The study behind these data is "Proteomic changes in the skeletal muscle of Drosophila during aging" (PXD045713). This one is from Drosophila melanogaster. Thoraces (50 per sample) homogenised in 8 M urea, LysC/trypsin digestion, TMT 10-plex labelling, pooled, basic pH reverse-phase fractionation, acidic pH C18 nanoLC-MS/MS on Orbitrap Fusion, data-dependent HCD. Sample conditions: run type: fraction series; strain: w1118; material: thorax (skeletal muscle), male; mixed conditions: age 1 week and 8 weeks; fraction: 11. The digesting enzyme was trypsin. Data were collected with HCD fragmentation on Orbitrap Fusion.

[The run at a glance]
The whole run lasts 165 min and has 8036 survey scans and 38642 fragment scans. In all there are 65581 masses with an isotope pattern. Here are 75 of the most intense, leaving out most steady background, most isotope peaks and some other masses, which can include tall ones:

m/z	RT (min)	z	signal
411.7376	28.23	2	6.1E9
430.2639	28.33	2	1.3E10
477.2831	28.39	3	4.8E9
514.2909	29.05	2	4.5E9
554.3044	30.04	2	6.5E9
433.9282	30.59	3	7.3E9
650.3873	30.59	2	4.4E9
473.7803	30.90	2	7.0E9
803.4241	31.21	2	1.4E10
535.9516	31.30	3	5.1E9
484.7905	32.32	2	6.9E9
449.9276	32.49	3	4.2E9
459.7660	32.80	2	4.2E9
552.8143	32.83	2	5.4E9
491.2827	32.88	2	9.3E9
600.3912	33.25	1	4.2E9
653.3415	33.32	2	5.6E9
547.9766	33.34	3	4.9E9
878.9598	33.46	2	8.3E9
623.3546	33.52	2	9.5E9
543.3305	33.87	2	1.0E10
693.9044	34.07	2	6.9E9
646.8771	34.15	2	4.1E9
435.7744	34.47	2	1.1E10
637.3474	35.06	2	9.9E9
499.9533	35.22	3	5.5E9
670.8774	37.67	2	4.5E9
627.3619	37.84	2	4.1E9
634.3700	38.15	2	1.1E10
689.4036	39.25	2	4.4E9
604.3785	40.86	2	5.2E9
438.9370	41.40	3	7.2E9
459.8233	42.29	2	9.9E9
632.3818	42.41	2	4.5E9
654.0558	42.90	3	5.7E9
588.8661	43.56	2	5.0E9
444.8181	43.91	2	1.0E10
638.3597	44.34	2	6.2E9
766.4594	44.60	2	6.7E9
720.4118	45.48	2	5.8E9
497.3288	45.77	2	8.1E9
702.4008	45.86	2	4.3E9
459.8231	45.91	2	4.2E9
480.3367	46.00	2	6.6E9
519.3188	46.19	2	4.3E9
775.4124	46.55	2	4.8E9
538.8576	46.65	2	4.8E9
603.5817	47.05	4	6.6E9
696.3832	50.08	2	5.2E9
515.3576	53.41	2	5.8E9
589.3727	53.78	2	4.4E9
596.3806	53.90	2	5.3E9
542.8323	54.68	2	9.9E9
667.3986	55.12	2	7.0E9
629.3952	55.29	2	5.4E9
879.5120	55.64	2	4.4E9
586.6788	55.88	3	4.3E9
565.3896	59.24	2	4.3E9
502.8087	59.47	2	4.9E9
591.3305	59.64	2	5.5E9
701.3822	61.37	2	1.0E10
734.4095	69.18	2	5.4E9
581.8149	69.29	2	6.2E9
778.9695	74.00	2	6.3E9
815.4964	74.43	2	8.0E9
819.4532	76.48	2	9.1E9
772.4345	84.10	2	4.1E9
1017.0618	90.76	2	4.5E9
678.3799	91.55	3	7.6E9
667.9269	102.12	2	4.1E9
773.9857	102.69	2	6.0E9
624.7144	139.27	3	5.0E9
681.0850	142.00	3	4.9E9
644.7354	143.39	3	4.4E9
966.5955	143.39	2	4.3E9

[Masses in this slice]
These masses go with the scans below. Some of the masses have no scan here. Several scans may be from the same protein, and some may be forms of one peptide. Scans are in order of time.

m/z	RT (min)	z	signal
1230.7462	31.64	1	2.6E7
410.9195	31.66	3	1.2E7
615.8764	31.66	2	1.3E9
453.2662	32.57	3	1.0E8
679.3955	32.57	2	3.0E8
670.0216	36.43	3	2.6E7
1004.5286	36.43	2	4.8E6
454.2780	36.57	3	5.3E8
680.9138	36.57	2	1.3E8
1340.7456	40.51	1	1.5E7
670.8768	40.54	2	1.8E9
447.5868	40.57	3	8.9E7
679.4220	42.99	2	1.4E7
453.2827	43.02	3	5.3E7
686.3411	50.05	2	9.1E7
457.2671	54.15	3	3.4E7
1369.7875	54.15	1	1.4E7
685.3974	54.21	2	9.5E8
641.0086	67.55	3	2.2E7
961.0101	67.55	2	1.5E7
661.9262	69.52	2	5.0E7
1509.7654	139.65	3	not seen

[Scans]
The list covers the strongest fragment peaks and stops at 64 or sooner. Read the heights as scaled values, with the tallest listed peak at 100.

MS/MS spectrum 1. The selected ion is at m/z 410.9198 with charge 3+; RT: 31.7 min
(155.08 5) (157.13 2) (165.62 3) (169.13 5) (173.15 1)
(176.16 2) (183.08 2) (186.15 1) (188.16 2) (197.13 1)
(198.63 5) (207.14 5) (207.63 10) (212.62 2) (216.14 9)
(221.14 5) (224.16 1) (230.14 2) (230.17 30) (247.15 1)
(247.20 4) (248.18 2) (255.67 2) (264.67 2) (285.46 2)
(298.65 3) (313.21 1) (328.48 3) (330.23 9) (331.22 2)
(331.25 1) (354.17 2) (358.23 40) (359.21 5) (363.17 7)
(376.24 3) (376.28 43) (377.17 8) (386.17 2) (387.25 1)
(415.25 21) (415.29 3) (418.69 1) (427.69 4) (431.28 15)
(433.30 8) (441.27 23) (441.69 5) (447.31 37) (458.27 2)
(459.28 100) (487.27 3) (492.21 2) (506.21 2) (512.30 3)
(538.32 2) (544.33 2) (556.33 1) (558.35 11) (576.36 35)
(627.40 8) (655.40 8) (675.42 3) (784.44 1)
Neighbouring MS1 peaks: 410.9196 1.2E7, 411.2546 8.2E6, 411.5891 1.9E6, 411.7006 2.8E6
Ion assignments: 169.13 PV-CO internal | 197.13 PV internal | 224.16 y2^2 | 230.17 tag ion | 330.23 a1 | 358.23 b1 | 376.28 y1 | 431.28 a2 | 441.27 b2-H2O | 447.31 y2 | 459.28 b2 | 538.32 b3-H2O | 556.33 b3 | 558.35 y3-H2O | 576.36 y3 | 627.40 a4 | 655.40 b4 | 675.42 y4 | 784.44 b5
Rank 1: [+229.1629]-QTPVEAK[+229.1629]
ID confidence: confident

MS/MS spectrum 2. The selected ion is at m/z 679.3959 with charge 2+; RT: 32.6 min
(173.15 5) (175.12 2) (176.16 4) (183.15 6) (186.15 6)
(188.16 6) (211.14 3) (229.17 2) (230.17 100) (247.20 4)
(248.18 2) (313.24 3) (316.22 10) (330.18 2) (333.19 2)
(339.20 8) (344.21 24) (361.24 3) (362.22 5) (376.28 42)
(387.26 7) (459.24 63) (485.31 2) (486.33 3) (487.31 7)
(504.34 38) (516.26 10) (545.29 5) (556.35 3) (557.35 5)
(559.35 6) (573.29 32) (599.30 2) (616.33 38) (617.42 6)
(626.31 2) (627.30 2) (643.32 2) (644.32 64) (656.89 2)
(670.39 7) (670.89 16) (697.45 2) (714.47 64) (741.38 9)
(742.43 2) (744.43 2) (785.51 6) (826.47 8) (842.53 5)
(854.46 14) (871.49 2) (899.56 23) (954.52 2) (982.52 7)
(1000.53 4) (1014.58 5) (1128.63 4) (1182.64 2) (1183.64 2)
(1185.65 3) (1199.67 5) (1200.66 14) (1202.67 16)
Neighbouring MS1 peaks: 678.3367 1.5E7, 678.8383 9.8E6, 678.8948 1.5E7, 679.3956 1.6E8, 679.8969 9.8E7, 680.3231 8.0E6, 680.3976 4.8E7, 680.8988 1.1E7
Ion assignments: 183.15 PI-CO internal | 211.14 PI internal | 230.17 tag ion | 316.22 a1 | 339.20 PIQ internal | 344.21 b1 | 376.28 y1 | 459.24 b2 | 486.33 y2-H2O | 487.31 y2-NH3 | 504.34 y2 | 516.26 b3 | 545.29 a4 | 573.29 b4 | 616.33 a5 | 617.42 y3 | 626.31 b5-H2O | 627.30 b5-NH3 | 644.32 b5 | 670.39 p-H2O^2 | 670.89 p-NH3^2 | 697.45 y4-NH3 | 714.47 y4 | 741.38 b6 | 785.51 y5 | 826.47 a7 | 842.53 y6 | 854.46 b7 | 899.56 y7 | 954.52 a8 | 982.52 b8 | 1014.58 y8
Rank 1: [+229.1629]-NDGGAPIQK[+229.1629]
ID confidence: confident

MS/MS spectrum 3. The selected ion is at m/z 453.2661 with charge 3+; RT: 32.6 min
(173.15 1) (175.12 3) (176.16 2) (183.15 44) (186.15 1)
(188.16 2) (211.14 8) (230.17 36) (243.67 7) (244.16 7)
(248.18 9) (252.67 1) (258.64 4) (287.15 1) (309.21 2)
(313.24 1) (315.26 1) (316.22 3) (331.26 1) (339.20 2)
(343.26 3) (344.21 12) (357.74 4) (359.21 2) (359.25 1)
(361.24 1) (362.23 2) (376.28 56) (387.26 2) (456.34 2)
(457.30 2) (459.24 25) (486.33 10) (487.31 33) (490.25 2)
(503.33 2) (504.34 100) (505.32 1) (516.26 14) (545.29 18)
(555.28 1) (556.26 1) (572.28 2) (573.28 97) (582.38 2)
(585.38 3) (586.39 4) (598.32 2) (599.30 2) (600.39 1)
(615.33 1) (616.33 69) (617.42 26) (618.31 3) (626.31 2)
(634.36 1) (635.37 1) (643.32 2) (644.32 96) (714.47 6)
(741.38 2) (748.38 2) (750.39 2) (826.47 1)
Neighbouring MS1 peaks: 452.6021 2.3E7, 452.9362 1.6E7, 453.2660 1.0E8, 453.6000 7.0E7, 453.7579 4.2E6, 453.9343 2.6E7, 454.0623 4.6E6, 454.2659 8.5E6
The same neutral mass as scan 2, at another charge and at about the same time. Recurring here: scan 2's b3, b4, b5, b6, y1, y2, y3 and y4.
Ion assignments: 183.15 PI-CO internal | 211.14 PI internal | 230.17 tag ion | 244.16 y2-NH3^2 | 252.67 y2^2 | 309.21 y3^2 | 316.22 a1 | 339.20 PIQ internal | 344.21 b1 | 357.74 y4^2 | 359.25 y1-NH3 | 376.28 y1 | 459.24 b2 | 486.33 y2-H2O | 487.31 y2-NH3 | 504.34 y2 | 516.26 b3 | 545.29 a4 | 555.28 b4-H2O | 556.26 b4-NH3 | 573.28 b4 | 600.39 y3-NH3 | 616.33 a5 | 617.42 y3 | 626.31 b5-H2O | 644.32 b5 | 714.47 y4 | 741.38 b6
Rank 1: [+229.1629]-NDGGAPIQK[+229.1629]
ID confidence: confident

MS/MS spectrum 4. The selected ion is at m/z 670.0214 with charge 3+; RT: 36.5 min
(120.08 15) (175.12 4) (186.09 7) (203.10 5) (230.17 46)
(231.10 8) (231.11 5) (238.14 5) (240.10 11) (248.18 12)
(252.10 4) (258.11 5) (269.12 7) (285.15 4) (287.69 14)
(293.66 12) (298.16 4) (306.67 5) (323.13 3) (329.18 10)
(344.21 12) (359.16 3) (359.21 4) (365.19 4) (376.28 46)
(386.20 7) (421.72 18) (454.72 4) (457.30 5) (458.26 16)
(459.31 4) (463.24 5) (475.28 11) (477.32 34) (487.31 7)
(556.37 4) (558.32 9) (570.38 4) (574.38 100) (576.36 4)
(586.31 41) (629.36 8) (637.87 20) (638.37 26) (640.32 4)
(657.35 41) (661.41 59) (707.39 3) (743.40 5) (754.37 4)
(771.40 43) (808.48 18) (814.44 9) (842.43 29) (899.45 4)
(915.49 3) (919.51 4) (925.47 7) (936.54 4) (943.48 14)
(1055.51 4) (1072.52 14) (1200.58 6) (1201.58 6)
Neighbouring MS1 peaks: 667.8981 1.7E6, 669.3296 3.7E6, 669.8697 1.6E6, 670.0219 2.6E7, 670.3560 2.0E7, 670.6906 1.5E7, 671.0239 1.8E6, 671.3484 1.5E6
Ion assignments: 120.08 imm F | 186.09 AN internal | 203.10 TE-CO internal | 230.17 tag ion | 231.10 TE internal | 240.10 EQ-H2O internal | 258.11 EQ internal | 287.69 y3^2 | 344.21 b1 | 359.16 TEQ internal | 376.28 y1 | 458.26 b2 | 459.31 y2-H2O | 477.32 y2 | 556.37 y3-H2O | 558.32 a3 | 574.38 y3 | 586.31 b3 | 629.36 a4 | 640.32 b4-NH3 | 657.35 b4 | 661.41 y4 | 743.40 a5 | 754.37 b5-NH3 | 771.40 b5 | 808.48 y5 | 814.44 a6 | 842.43 b6 | 915.49 a7 | 919.51 y6-NH3 | 925.47 b7-H2O | 936.54 y6 | 943.48 b7 | 1072.52 b8 | 1200.58 b9 | 1201.58 b9 M+1
Rank 1: [+229.1629]-NNQANATEQFSPTK[+229.1629]
ID confidence: confident

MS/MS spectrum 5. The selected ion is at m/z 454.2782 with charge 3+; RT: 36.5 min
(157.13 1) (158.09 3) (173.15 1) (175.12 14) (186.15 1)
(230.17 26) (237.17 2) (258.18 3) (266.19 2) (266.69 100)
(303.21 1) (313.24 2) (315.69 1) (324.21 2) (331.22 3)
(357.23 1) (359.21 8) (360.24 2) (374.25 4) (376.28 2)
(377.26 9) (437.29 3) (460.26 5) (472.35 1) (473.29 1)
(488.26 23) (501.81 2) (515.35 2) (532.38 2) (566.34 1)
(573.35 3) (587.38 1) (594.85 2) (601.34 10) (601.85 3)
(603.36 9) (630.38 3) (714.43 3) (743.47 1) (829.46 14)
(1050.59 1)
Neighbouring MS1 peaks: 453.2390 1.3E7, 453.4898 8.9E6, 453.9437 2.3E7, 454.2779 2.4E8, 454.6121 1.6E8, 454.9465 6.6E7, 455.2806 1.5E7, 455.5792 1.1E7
Ion assignments: 158.09 y1-NH3 | 175.12 y1 | 230.17 tag ion | 258.18 y2-NH3^2 | 266.69 y2^2 | 315.69 y3-NH3^2 | 324.21 y3^2 | 331.22 a1 | 359.21 b1 | 437.29 y5^2 | 460.26 a2 | 473.29 DK[+229.1629] internal | 488.26 b2 | 501.81 y6^2 | 515.35 y2-NH3 | 532.38 y2 | 573.35 a3 | 601.34 b3 | 630.38 y3-NH3 | 714.43 b4 | 743.47 y4-NH3 | 829.46 b5
Rank 1: [+229.1629]-EEILDK[+229.1629]R
ID confidence: confident

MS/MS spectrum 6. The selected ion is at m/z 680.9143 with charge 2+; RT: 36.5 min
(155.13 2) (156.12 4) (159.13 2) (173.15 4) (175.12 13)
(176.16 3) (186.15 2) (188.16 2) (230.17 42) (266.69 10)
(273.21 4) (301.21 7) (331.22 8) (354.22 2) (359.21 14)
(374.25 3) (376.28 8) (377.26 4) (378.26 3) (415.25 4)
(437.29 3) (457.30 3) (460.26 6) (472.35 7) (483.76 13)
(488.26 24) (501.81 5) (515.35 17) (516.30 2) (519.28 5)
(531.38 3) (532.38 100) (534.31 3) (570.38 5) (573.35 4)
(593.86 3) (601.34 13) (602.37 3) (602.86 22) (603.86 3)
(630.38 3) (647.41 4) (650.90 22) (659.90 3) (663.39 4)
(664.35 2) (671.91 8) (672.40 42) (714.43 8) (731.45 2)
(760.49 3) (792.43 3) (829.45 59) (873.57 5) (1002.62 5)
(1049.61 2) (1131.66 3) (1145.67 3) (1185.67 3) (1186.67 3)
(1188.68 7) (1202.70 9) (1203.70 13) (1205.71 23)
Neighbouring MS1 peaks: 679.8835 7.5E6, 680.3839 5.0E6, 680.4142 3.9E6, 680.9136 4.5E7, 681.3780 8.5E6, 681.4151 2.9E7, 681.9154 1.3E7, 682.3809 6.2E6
Same neutral mass as scan 5, at another charge and at about the same time. Recurring here: that scan's b2, b3, b4, b5, y1, y2, y5^2 and y6^2.
Ion assignments: 175.12 y1 | 230.17 tag ion | 331.22 a1 | 359.21 b1 | 437.29 y5^2 | 460.26 a2 | 488.26 b2 | 501.81 y6^2 | 515.35 y2-NH3 | 532.38 y2 | 573.35 a3 | 593.86 b6^2 | 601.34 b3 | 630.38 y3-NH3 | 647.41 y3 | 671.91 p-H2O^2 | 672.40 p-NH3^2 | 714.43 b4 | 760.49 y4 | 829.45 b5 | 873.57 y5 | 1002.62 y6
Rank 1: [+229.1629]-EEILDK[+229.1629]R
ID confidence: confident

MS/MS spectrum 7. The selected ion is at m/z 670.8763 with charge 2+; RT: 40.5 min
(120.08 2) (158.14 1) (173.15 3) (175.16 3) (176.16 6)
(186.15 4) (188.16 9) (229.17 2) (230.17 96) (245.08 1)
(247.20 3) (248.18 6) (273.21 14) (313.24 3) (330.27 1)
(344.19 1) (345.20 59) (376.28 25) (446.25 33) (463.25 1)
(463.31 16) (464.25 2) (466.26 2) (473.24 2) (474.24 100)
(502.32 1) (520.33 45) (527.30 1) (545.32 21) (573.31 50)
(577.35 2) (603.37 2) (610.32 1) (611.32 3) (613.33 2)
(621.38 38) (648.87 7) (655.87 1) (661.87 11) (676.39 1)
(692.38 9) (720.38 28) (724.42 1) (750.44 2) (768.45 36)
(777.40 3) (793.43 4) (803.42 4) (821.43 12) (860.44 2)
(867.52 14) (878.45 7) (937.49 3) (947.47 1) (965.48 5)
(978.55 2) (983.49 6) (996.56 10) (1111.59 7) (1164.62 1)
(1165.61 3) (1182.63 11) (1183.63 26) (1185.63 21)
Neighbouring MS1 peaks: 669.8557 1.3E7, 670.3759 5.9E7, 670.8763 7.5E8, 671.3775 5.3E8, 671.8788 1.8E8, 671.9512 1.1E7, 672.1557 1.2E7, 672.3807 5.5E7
Ion assignments: 120.08 imm F | 230.17 tag ion | 345.20 b1 | 376.28 y1 | 446.25 a2 | 463.31 y2 | 474.24 b2 | 502.32 y3-H2O | 520.33 y3 | 545.32 a3 | 573.31 b3 | 603.37 y4-H2O | 621.38 y4 | 661.87 p-H2O^2 | 692.38 a4 | 720.38 b4 | 750.44 y5-H2O | 768.45 y5 | 793.43 a5 | 803.42 b5-H2O | 821.43 b5 | 860.44 b6-H2O | 867.52 y6 | 878.45 b6 | 937.49 a7 | 947.47 b7-H2O | 965.48 b7 | 978.55 y7-H2O | 996.56 y7
Rank 1: [+229.1629]-DEVFTGSK[+229.1629]
ID confidence: confident

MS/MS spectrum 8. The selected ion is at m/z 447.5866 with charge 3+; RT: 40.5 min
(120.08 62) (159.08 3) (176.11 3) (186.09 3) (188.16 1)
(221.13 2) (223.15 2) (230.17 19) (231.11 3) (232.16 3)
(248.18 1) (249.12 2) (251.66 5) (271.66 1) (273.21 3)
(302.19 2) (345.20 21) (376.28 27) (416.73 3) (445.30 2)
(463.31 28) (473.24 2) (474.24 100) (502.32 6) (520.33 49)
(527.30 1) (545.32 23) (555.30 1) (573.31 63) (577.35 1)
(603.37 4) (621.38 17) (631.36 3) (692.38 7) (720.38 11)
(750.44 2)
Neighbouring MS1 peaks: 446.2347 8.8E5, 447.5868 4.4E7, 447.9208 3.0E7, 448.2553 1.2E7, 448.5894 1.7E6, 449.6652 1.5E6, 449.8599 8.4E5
The same neutral mass as scan 7, in a different charge state and at about the same time. Shared peaks include scan 7's b1, b2, b3, b4, y1, y2, y3 and y4.
Ion assignments: 120.08 imm F | 159.08 TG internal | 221.13 FT-CO internal | 223.15 y2-H2O^2 | 230.17 tag ion | 231.11 FT-H2O internal | 232.16 y2^2 | 249.12 FT internal | 251.66 y3-H2O^2 | 302.19 y4-H2O^2 | 345.20 b1 | 376.28 y1 | 445.30 y2-H2O | 463.31 y2 | 474.24 b2 | 502.32 y3-H2O | 520.33 y3 | 545.32 a3 | 555.30 b3-H2O | 573.31 b3 | 603.37 y4-H2O | 621.38 y4 | 692.38 a4 | 720.38 b4 | 750.44 y5-H2O
Rank 1: [+229.1629]-DEVFTGSK[+229.1629]
ID confidence: confident

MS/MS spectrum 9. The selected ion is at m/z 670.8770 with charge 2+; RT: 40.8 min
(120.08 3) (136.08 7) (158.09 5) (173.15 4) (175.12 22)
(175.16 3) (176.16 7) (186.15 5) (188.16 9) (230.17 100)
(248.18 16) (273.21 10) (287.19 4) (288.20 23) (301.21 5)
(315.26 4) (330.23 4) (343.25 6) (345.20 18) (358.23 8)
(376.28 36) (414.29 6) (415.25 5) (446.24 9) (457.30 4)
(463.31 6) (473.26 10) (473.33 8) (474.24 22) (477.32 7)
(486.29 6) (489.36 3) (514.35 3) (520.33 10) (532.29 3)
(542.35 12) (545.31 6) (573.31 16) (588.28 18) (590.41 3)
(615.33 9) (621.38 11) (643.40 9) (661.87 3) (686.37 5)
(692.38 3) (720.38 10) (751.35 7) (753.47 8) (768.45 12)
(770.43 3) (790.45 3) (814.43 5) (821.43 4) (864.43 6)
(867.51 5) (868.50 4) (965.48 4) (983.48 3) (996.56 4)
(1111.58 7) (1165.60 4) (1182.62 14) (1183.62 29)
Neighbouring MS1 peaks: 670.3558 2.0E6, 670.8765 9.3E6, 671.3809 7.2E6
Same precursor as scan 7 and at about the same time. The peaks in common include that scan's b7, y1, y2, y3, y4, y5, y6 and y7.
Ion assignments: 120.08 imm F | 230.17 tag ion | 345.20 b1 | 376.28 y1 | 446.24 a2 | 463.31 y2 | 474.24 b2 | 520.33 y3 | 545.31 a3 | 573.31 b3 | 621.38 y4 | 661.87 p-H2O^2 | 692.38 a4 | 720.38 b4 | 768.45 y5 | 821.43 b5 | 867.51 y6 | 965.48 b7 | 996.56 y7
Rank 1: [+229.1629]-DEVFTGSK[+229.1629]
ID confidence: confident

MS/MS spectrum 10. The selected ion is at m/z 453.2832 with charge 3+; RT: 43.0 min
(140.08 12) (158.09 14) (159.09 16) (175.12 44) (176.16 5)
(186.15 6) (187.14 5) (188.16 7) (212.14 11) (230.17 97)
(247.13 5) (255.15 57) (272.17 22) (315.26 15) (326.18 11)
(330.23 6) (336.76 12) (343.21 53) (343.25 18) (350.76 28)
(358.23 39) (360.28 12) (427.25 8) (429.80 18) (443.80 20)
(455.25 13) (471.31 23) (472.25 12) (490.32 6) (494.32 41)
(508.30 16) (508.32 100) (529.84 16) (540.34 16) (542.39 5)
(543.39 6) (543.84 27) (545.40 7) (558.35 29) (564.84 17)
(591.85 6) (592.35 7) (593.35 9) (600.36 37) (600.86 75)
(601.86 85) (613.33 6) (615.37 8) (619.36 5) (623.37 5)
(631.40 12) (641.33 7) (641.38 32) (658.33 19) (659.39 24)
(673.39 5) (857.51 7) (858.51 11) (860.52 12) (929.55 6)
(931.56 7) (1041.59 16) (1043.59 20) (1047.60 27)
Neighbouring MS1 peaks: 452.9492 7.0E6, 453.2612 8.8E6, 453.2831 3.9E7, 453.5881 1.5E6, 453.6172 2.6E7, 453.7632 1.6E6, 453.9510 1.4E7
Ion assignments: 158.09 y1-NH3 | 159.09 imm W | 175.12 y1 | 230.17 tag ion | 255.15 y2-NH3 | 272.17 y2 | 315.26 a1 | 326.18 y3-NH3 | 343.21 y3 | 343.25 b1 | 350.76 b2^2 | 443.80 b3^2 | 472.25 y4 | 508.30 y6^2 | 508.32 b4^2 | 543.84 b5^2 | 658.33 y5 | 673.39 K[+229.1629]WE internal
Rank 1: [+229.1629]-LK[+229.1629]WEAPR
ID confidence: confident

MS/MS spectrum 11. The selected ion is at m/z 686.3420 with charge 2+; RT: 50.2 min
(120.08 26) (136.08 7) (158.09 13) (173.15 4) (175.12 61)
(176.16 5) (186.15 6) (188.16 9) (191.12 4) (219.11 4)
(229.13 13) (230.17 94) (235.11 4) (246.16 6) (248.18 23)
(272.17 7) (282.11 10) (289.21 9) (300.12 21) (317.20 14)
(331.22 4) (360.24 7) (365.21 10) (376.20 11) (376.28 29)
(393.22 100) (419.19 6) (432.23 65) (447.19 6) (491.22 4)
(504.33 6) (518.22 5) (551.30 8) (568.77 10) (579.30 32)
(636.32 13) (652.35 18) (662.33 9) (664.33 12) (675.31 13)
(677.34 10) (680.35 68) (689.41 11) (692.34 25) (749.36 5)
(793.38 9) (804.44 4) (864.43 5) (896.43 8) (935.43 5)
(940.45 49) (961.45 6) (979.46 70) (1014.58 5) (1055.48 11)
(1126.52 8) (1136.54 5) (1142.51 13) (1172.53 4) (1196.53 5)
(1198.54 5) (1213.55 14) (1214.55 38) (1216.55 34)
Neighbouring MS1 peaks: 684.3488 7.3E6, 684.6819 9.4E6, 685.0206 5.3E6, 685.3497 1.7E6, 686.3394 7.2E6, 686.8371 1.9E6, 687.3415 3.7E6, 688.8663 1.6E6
Ion assignments: 120.08 imm F | 158.09 y1-NH3 | 175.12 y1 | 191.12 FA-CO internal | 219.11 FA internal | 229.13 y2-NH3 | 230.17 tag ion | 246.16 y2 | 282.11 PSD-H2O internal | 289.21 a1 | 300.12 PSD internal | 317.20 b1 | 376.20 y3-NH3 | 393.22 y3 | 432.23 b2 | 447.19 PSDF internal | 491.22 y4-NH3 | 518.22 PSDFA internal | 551.30 a3 | 579.30 b3 | 652.35 a4 | 662.33 b4-H2O | 675.31 y6-NH3 | 677.34 p-H2O^2 | 680.35 b4 | 692.34 y6 | 793.38 y7 | 864.43 b6 | 940.45 y8 | 961.45 b7-H2O | 979.46 b7 | 1055.48 y9 | 1126.52 b8
Rank 1: [+229.1629]-SDFTPSDFAR
ID confidence: confident

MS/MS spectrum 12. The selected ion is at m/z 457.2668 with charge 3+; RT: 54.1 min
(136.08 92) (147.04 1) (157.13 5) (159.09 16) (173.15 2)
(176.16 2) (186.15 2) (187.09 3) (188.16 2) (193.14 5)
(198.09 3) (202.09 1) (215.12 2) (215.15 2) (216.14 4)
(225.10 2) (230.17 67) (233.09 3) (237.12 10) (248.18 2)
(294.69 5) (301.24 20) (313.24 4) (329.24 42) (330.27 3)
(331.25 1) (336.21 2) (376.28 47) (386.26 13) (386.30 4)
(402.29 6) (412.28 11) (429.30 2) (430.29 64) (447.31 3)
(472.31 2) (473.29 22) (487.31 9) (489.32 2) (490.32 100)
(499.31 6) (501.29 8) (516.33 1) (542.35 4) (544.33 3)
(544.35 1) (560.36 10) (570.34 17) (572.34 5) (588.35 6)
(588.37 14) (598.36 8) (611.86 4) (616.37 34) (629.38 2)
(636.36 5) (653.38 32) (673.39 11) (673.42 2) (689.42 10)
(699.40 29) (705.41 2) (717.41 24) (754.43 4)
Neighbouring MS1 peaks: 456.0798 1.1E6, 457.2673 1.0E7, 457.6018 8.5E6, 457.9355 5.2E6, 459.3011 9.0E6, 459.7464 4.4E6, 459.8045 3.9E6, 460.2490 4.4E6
Ion assignments: 136.08 imm Y | 159.09 imm W | 230.17 tag ion | 301.24 a1 | 329.24 b1 | 376.28 y1 | 402.29 a2 | 412.28 b2-H2O | 430.29 b2 | 472.31 y2-H2O | 473.29 y2-NH3 | 490.32 y2 | 588.37 a3 | 598.36 b3-H2O | 616.37 b3 | 636.36 y3-NH3 | 653.38 y3 | 689.42 a4 | 699.40 b4-H2O | 717.41 b4 | 754.43 y4
Rank 1: [+229.1629]-VTWTYNK[+229.1629]
ID confidence: confident

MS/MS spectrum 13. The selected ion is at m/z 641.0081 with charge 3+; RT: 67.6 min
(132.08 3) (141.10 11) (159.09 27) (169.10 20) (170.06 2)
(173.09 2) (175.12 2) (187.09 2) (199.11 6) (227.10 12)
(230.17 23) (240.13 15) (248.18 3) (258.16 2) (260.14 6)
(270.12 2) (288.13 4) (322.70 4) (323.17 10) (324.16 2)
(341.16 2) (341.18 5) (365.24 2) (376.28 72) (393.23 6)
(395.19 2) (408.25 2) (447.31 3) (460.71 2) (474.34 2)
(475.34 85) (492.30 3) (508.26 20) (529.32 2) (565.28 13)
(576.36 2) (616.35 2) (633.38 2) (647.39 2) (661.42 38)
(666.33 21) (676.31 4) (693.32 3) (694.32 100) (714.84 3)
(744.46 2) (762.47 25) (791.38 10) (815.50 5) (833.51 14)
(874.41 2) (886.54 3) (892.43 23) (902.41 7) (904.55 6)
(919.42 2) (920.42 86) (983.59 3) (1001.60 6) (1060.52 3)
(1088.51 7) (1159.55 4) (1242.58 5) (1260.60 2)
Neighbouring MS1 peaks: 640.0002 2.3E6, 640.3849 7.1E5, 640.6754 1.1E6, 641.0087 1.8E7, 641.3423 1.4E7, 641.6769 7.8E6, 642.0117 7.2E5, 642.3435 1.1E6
Ion assignments: 141.10 PA-CO internal | 159.09 imm W | 169.10 PA internal | 173.09 AT internal | 199.11 EP-CO internal | 227.10 EP internal | 230.17 tag ion | 240.13 PAA internal | 260.14 TW-CO internal | 270.12 TW-H2O internal | 288.13 TW internal | 322.70 y3-NH3^2 | 324.16 PEP internal | 341.18 PAAT internal | 365.24 a1 | 376.28 y1 | 393.23 b1 | 395.19 PEPA internal | 408.25 y5-H2O^2 | 475.34 y2 | 492.30 y7-H2O^2 | 508.26 b2 | 565.28 b3 | 661.42 y3 | 666.33 a4 | 676.31 b4-H2O | 694.32 b4 | 744.46 y4-H2O | 762.47 y4 | 791.38 b5 | 815.50 y5-H2O | 833.51 y5 | 886.54 y6-H2O | 892.43 a6 | 902.41 b6-H2O | 904.55 y6 | 920.42 b6 | 983.59 y7-H2O | 1001.60 y7 | 1060.52 a8 | 1088.51 b8 | 1159.55 b9 | 1242.58 b10-H2O | 1260.60 b10
Rank 1: [+229.1629]-YDGEPEPAATWVK[+229.1629]
ID confidence: confident

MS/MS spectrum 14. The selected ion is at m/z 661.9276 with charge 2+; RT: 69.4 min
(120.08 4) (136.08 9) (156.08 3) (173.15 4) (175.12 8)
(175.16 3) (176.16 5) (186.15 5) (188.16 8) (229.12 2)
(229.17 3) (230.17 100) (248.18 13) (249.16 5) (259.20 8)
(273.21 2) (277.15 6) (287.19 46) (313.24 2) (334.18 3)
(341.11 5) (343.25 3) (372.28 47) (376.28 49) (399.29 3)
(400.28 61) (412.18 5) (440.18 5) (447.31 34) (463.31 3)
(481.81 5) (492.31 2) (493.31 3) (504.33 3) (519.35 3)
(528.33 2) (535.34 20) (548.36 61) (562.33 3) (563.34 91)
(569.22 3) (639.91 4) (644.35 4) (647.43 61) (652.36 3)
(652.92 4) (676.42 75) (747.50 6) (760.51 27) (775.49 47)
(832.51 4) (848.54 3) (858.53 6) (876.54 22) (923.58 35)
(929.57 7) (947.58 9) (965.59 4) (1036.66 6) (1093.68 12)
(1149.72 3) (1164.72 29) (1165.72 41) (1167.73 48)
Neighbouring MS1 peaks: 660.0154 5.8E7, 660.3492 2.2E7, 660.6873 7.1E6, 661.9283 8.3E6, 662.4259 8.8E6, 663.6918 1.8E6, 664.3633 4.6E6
Ion assignments: 136.08 imm Y | 230.17 tag ion | 249.16 IY-CO internal | 259.20 a1 | 277.15 IY internal | 287.19 b1 | 372.28 a2 | 376.28 y1 | 400.28 b2 | 447.31 y2 | 535.34 a3 | 548.36 y3 | 563.34 b3 | 647.43 y4 | 652.92 p-H2O^2 | 676.42 b4 | 747.50 a5 | 760.51 y5 | 775.49 b5 | 848.54 a6 | 858.53 b6-H2O | 876.54 b6 | 923.58 y6 | 929.57 b7-H2O | 947.58 b7 | 1036.66 y7
Rank 1: [+229.1629]-GIYIVTAK[+229.1629]
ID confidence: confident

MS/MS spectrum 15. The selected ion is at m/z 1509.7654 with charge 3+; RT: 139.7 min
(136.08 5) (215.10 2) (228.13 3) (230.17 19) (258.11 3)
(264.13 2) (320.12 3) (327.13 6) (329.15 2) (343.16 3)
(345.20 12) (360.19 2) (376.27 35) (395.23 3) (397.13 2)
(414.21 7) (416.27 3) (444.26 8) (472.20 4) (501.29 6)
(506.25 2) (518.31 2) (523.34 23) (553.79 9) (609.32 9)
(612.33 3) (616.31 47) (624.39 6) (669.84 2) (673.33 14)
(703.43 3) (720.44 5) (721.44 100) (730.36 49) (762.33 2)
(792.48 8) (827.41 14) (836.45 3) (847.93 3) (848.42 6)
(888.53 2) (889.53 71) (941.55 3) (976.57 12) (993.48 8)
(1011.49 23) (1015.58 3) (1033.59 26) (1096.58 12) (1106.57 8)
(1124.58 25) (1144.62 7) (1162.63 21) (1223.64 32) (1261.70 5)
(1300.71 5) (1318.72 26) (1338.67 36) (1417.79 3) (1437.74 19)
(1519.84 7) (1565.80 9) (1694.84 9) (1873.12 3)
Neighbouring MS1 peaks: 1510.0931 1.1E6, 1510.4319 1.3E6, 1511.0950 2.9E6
Ion assignments: 136.08 imm Y | 215.10 VD internal | 228.13 VQ internal | 230.17 tag ion | 258.11 QE internal | 327.13 DGGP internal | 329.15 VGDG internal | 343.16 DVQ internal | 345.20 b1 | 376.27 y1 | 395.23 PPSI internal | 416.27 a2 | 444.26 b2 | 472.20 DVQE internal | 501.29 b3 | 523.34 y2 | 609.32 PPSIVD internal | 616.31 b4 | 624.39 y3 | 673.33 b5 | 703.43 y4-H2O | 721.44 y4 | 730.36 b6 | 792.48 y5 | 827.41 b7 | 889.53 y6 | 976.57 y7 | 993.48 b9-H2O | 1011.49 b9 | 1015.58 y8-H2O | 1033.59 y8 | 1096.58 a10 | 1106.57 b10-H2O | 1124.58 b10 | 1144.62 y9-H2O | 1162.63 y9 | 1223.64 b11 | 1261.70 y10 | 1300.71 y11-H2O | 1318.72 y11 | 1338.67 b12 | 1417.79 y12 | 1437.74 b13 | 1565.80 b14 | 1694.84 b15
Rank 1: [+229.1629]-DVGDGGPPSIVDVQESYSVVEDSTAYLTVGVEGSPAPTFK[+229.1629]
ID confidence: confident

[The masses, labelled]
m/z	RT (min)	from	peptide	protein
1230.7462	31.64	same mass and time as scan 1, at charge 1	[+229.1629]-QTPVEAK[+229.1629]	Bent, isoform I (L0MN91)
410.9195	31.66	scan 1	[+229.1629]-QTPVEAK[+229.1629]	Bent, isoform I (L0MN91)
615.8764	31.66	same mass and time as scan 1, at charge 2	[+229.1629]-QTPVEAK[+229.1629]	Bent, isoform I (L0MN91)
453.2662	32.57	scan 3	[+229.1629]-NDGGAPIQK[+229.1629]	Bent, isoform I (L0MN91)
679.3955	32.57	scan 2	[+229.1629]-NDGGAPIQK[+229.1629]	Bent, isoform I (L0MN91)
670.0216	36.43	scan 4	[+229.1629]-NNQANATEQFSPTK[+229.1629]	Bent, isoform I (L0MN91)
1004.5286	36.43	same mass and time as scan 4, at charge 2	[+229.1629]-NNQANATEQFSPTK[+229.1629]	Bent, isoform I (L0MN91)
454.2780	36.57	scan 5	[+229.1629]-EEILDK[+229.1629]R	Bent, isoform I (L0MN91)
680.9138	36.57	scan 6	[+229.1629]-EEILDK[+229.1629]R	Bent, isoform I (L0MN91)
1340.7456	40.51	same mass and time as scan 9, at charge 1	[+229.1629]-DEVFTGSK[+229.1629]	Bent, isoform I (L0MN91)
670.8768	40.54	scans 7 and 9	[+229.1629]-DEVFTGSK[+229.1629]	Bent, isoform I (L0MN91)
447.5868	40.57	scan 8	[+229.1629]-DEVFTGSK[+229.1629]	Bent, isoform I (L0MN91)
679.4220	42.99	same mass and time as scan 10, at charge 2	[+229.1629]-LK[+229.1629]WEAPR	Bent, isoform I (L0MN91)
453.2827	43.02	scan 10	[+229.1629]-LK[+229.1629]WEAPR	Bent, isoform I (L0MN91)
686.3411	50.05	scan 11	[+229.1629]-SDFTPSDFAR	Bent, isoform I (L0MN91)
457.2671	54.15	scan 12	[+229.1629]-VTWTYNK[+229.1629]	Bent, isoform I (L0MN91)
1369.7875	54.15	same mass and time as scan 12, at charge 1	[+229.1629]-VTWTYNK[+229.1629]	Bent, isoform I (L0MN91)
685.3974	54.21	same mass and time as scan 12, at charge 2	[+229.1629]-VTWTYNK[+229.1629]	Bent, isoform I (L0MN91)
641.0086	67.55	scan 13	[+229.1629]-YDGEPEPAATWVK[+229.1629]	Bent, isoform I (L0MN91)
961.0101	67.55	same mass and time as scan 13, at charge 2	[+229.1629]-YDGEPEPAATWVK[+229.1629]	Bent, isoform I (L0MN91)
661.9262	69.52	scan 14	[+229.1629]-GIYIVTAK[+229.1629]	Bent, isoform I (L0MN91)
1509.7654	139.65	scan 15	[+229.1629]-DVGDGGPPSIVDVQESYSVVEDSTAYLTVGVEGSPAPTFK[+229.1629]	Bent, isoform I (L0MN91)

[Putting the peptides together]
- Scans 1, 2, 3, 4, 5, 6, 7, 8, 9, 10, 11, 12, 13, 14 and 15: 11 peptides of Bent, isoform I (bt, L0MN91). These scans cover residues 903-909, 1153-1162, 1246-1259, 1423-1462, 1610-1617, 1967-1973, 2261-2273, 2759-2767, 3052-3058, 3760-3766 and 3797-3804 of its 8866 residues.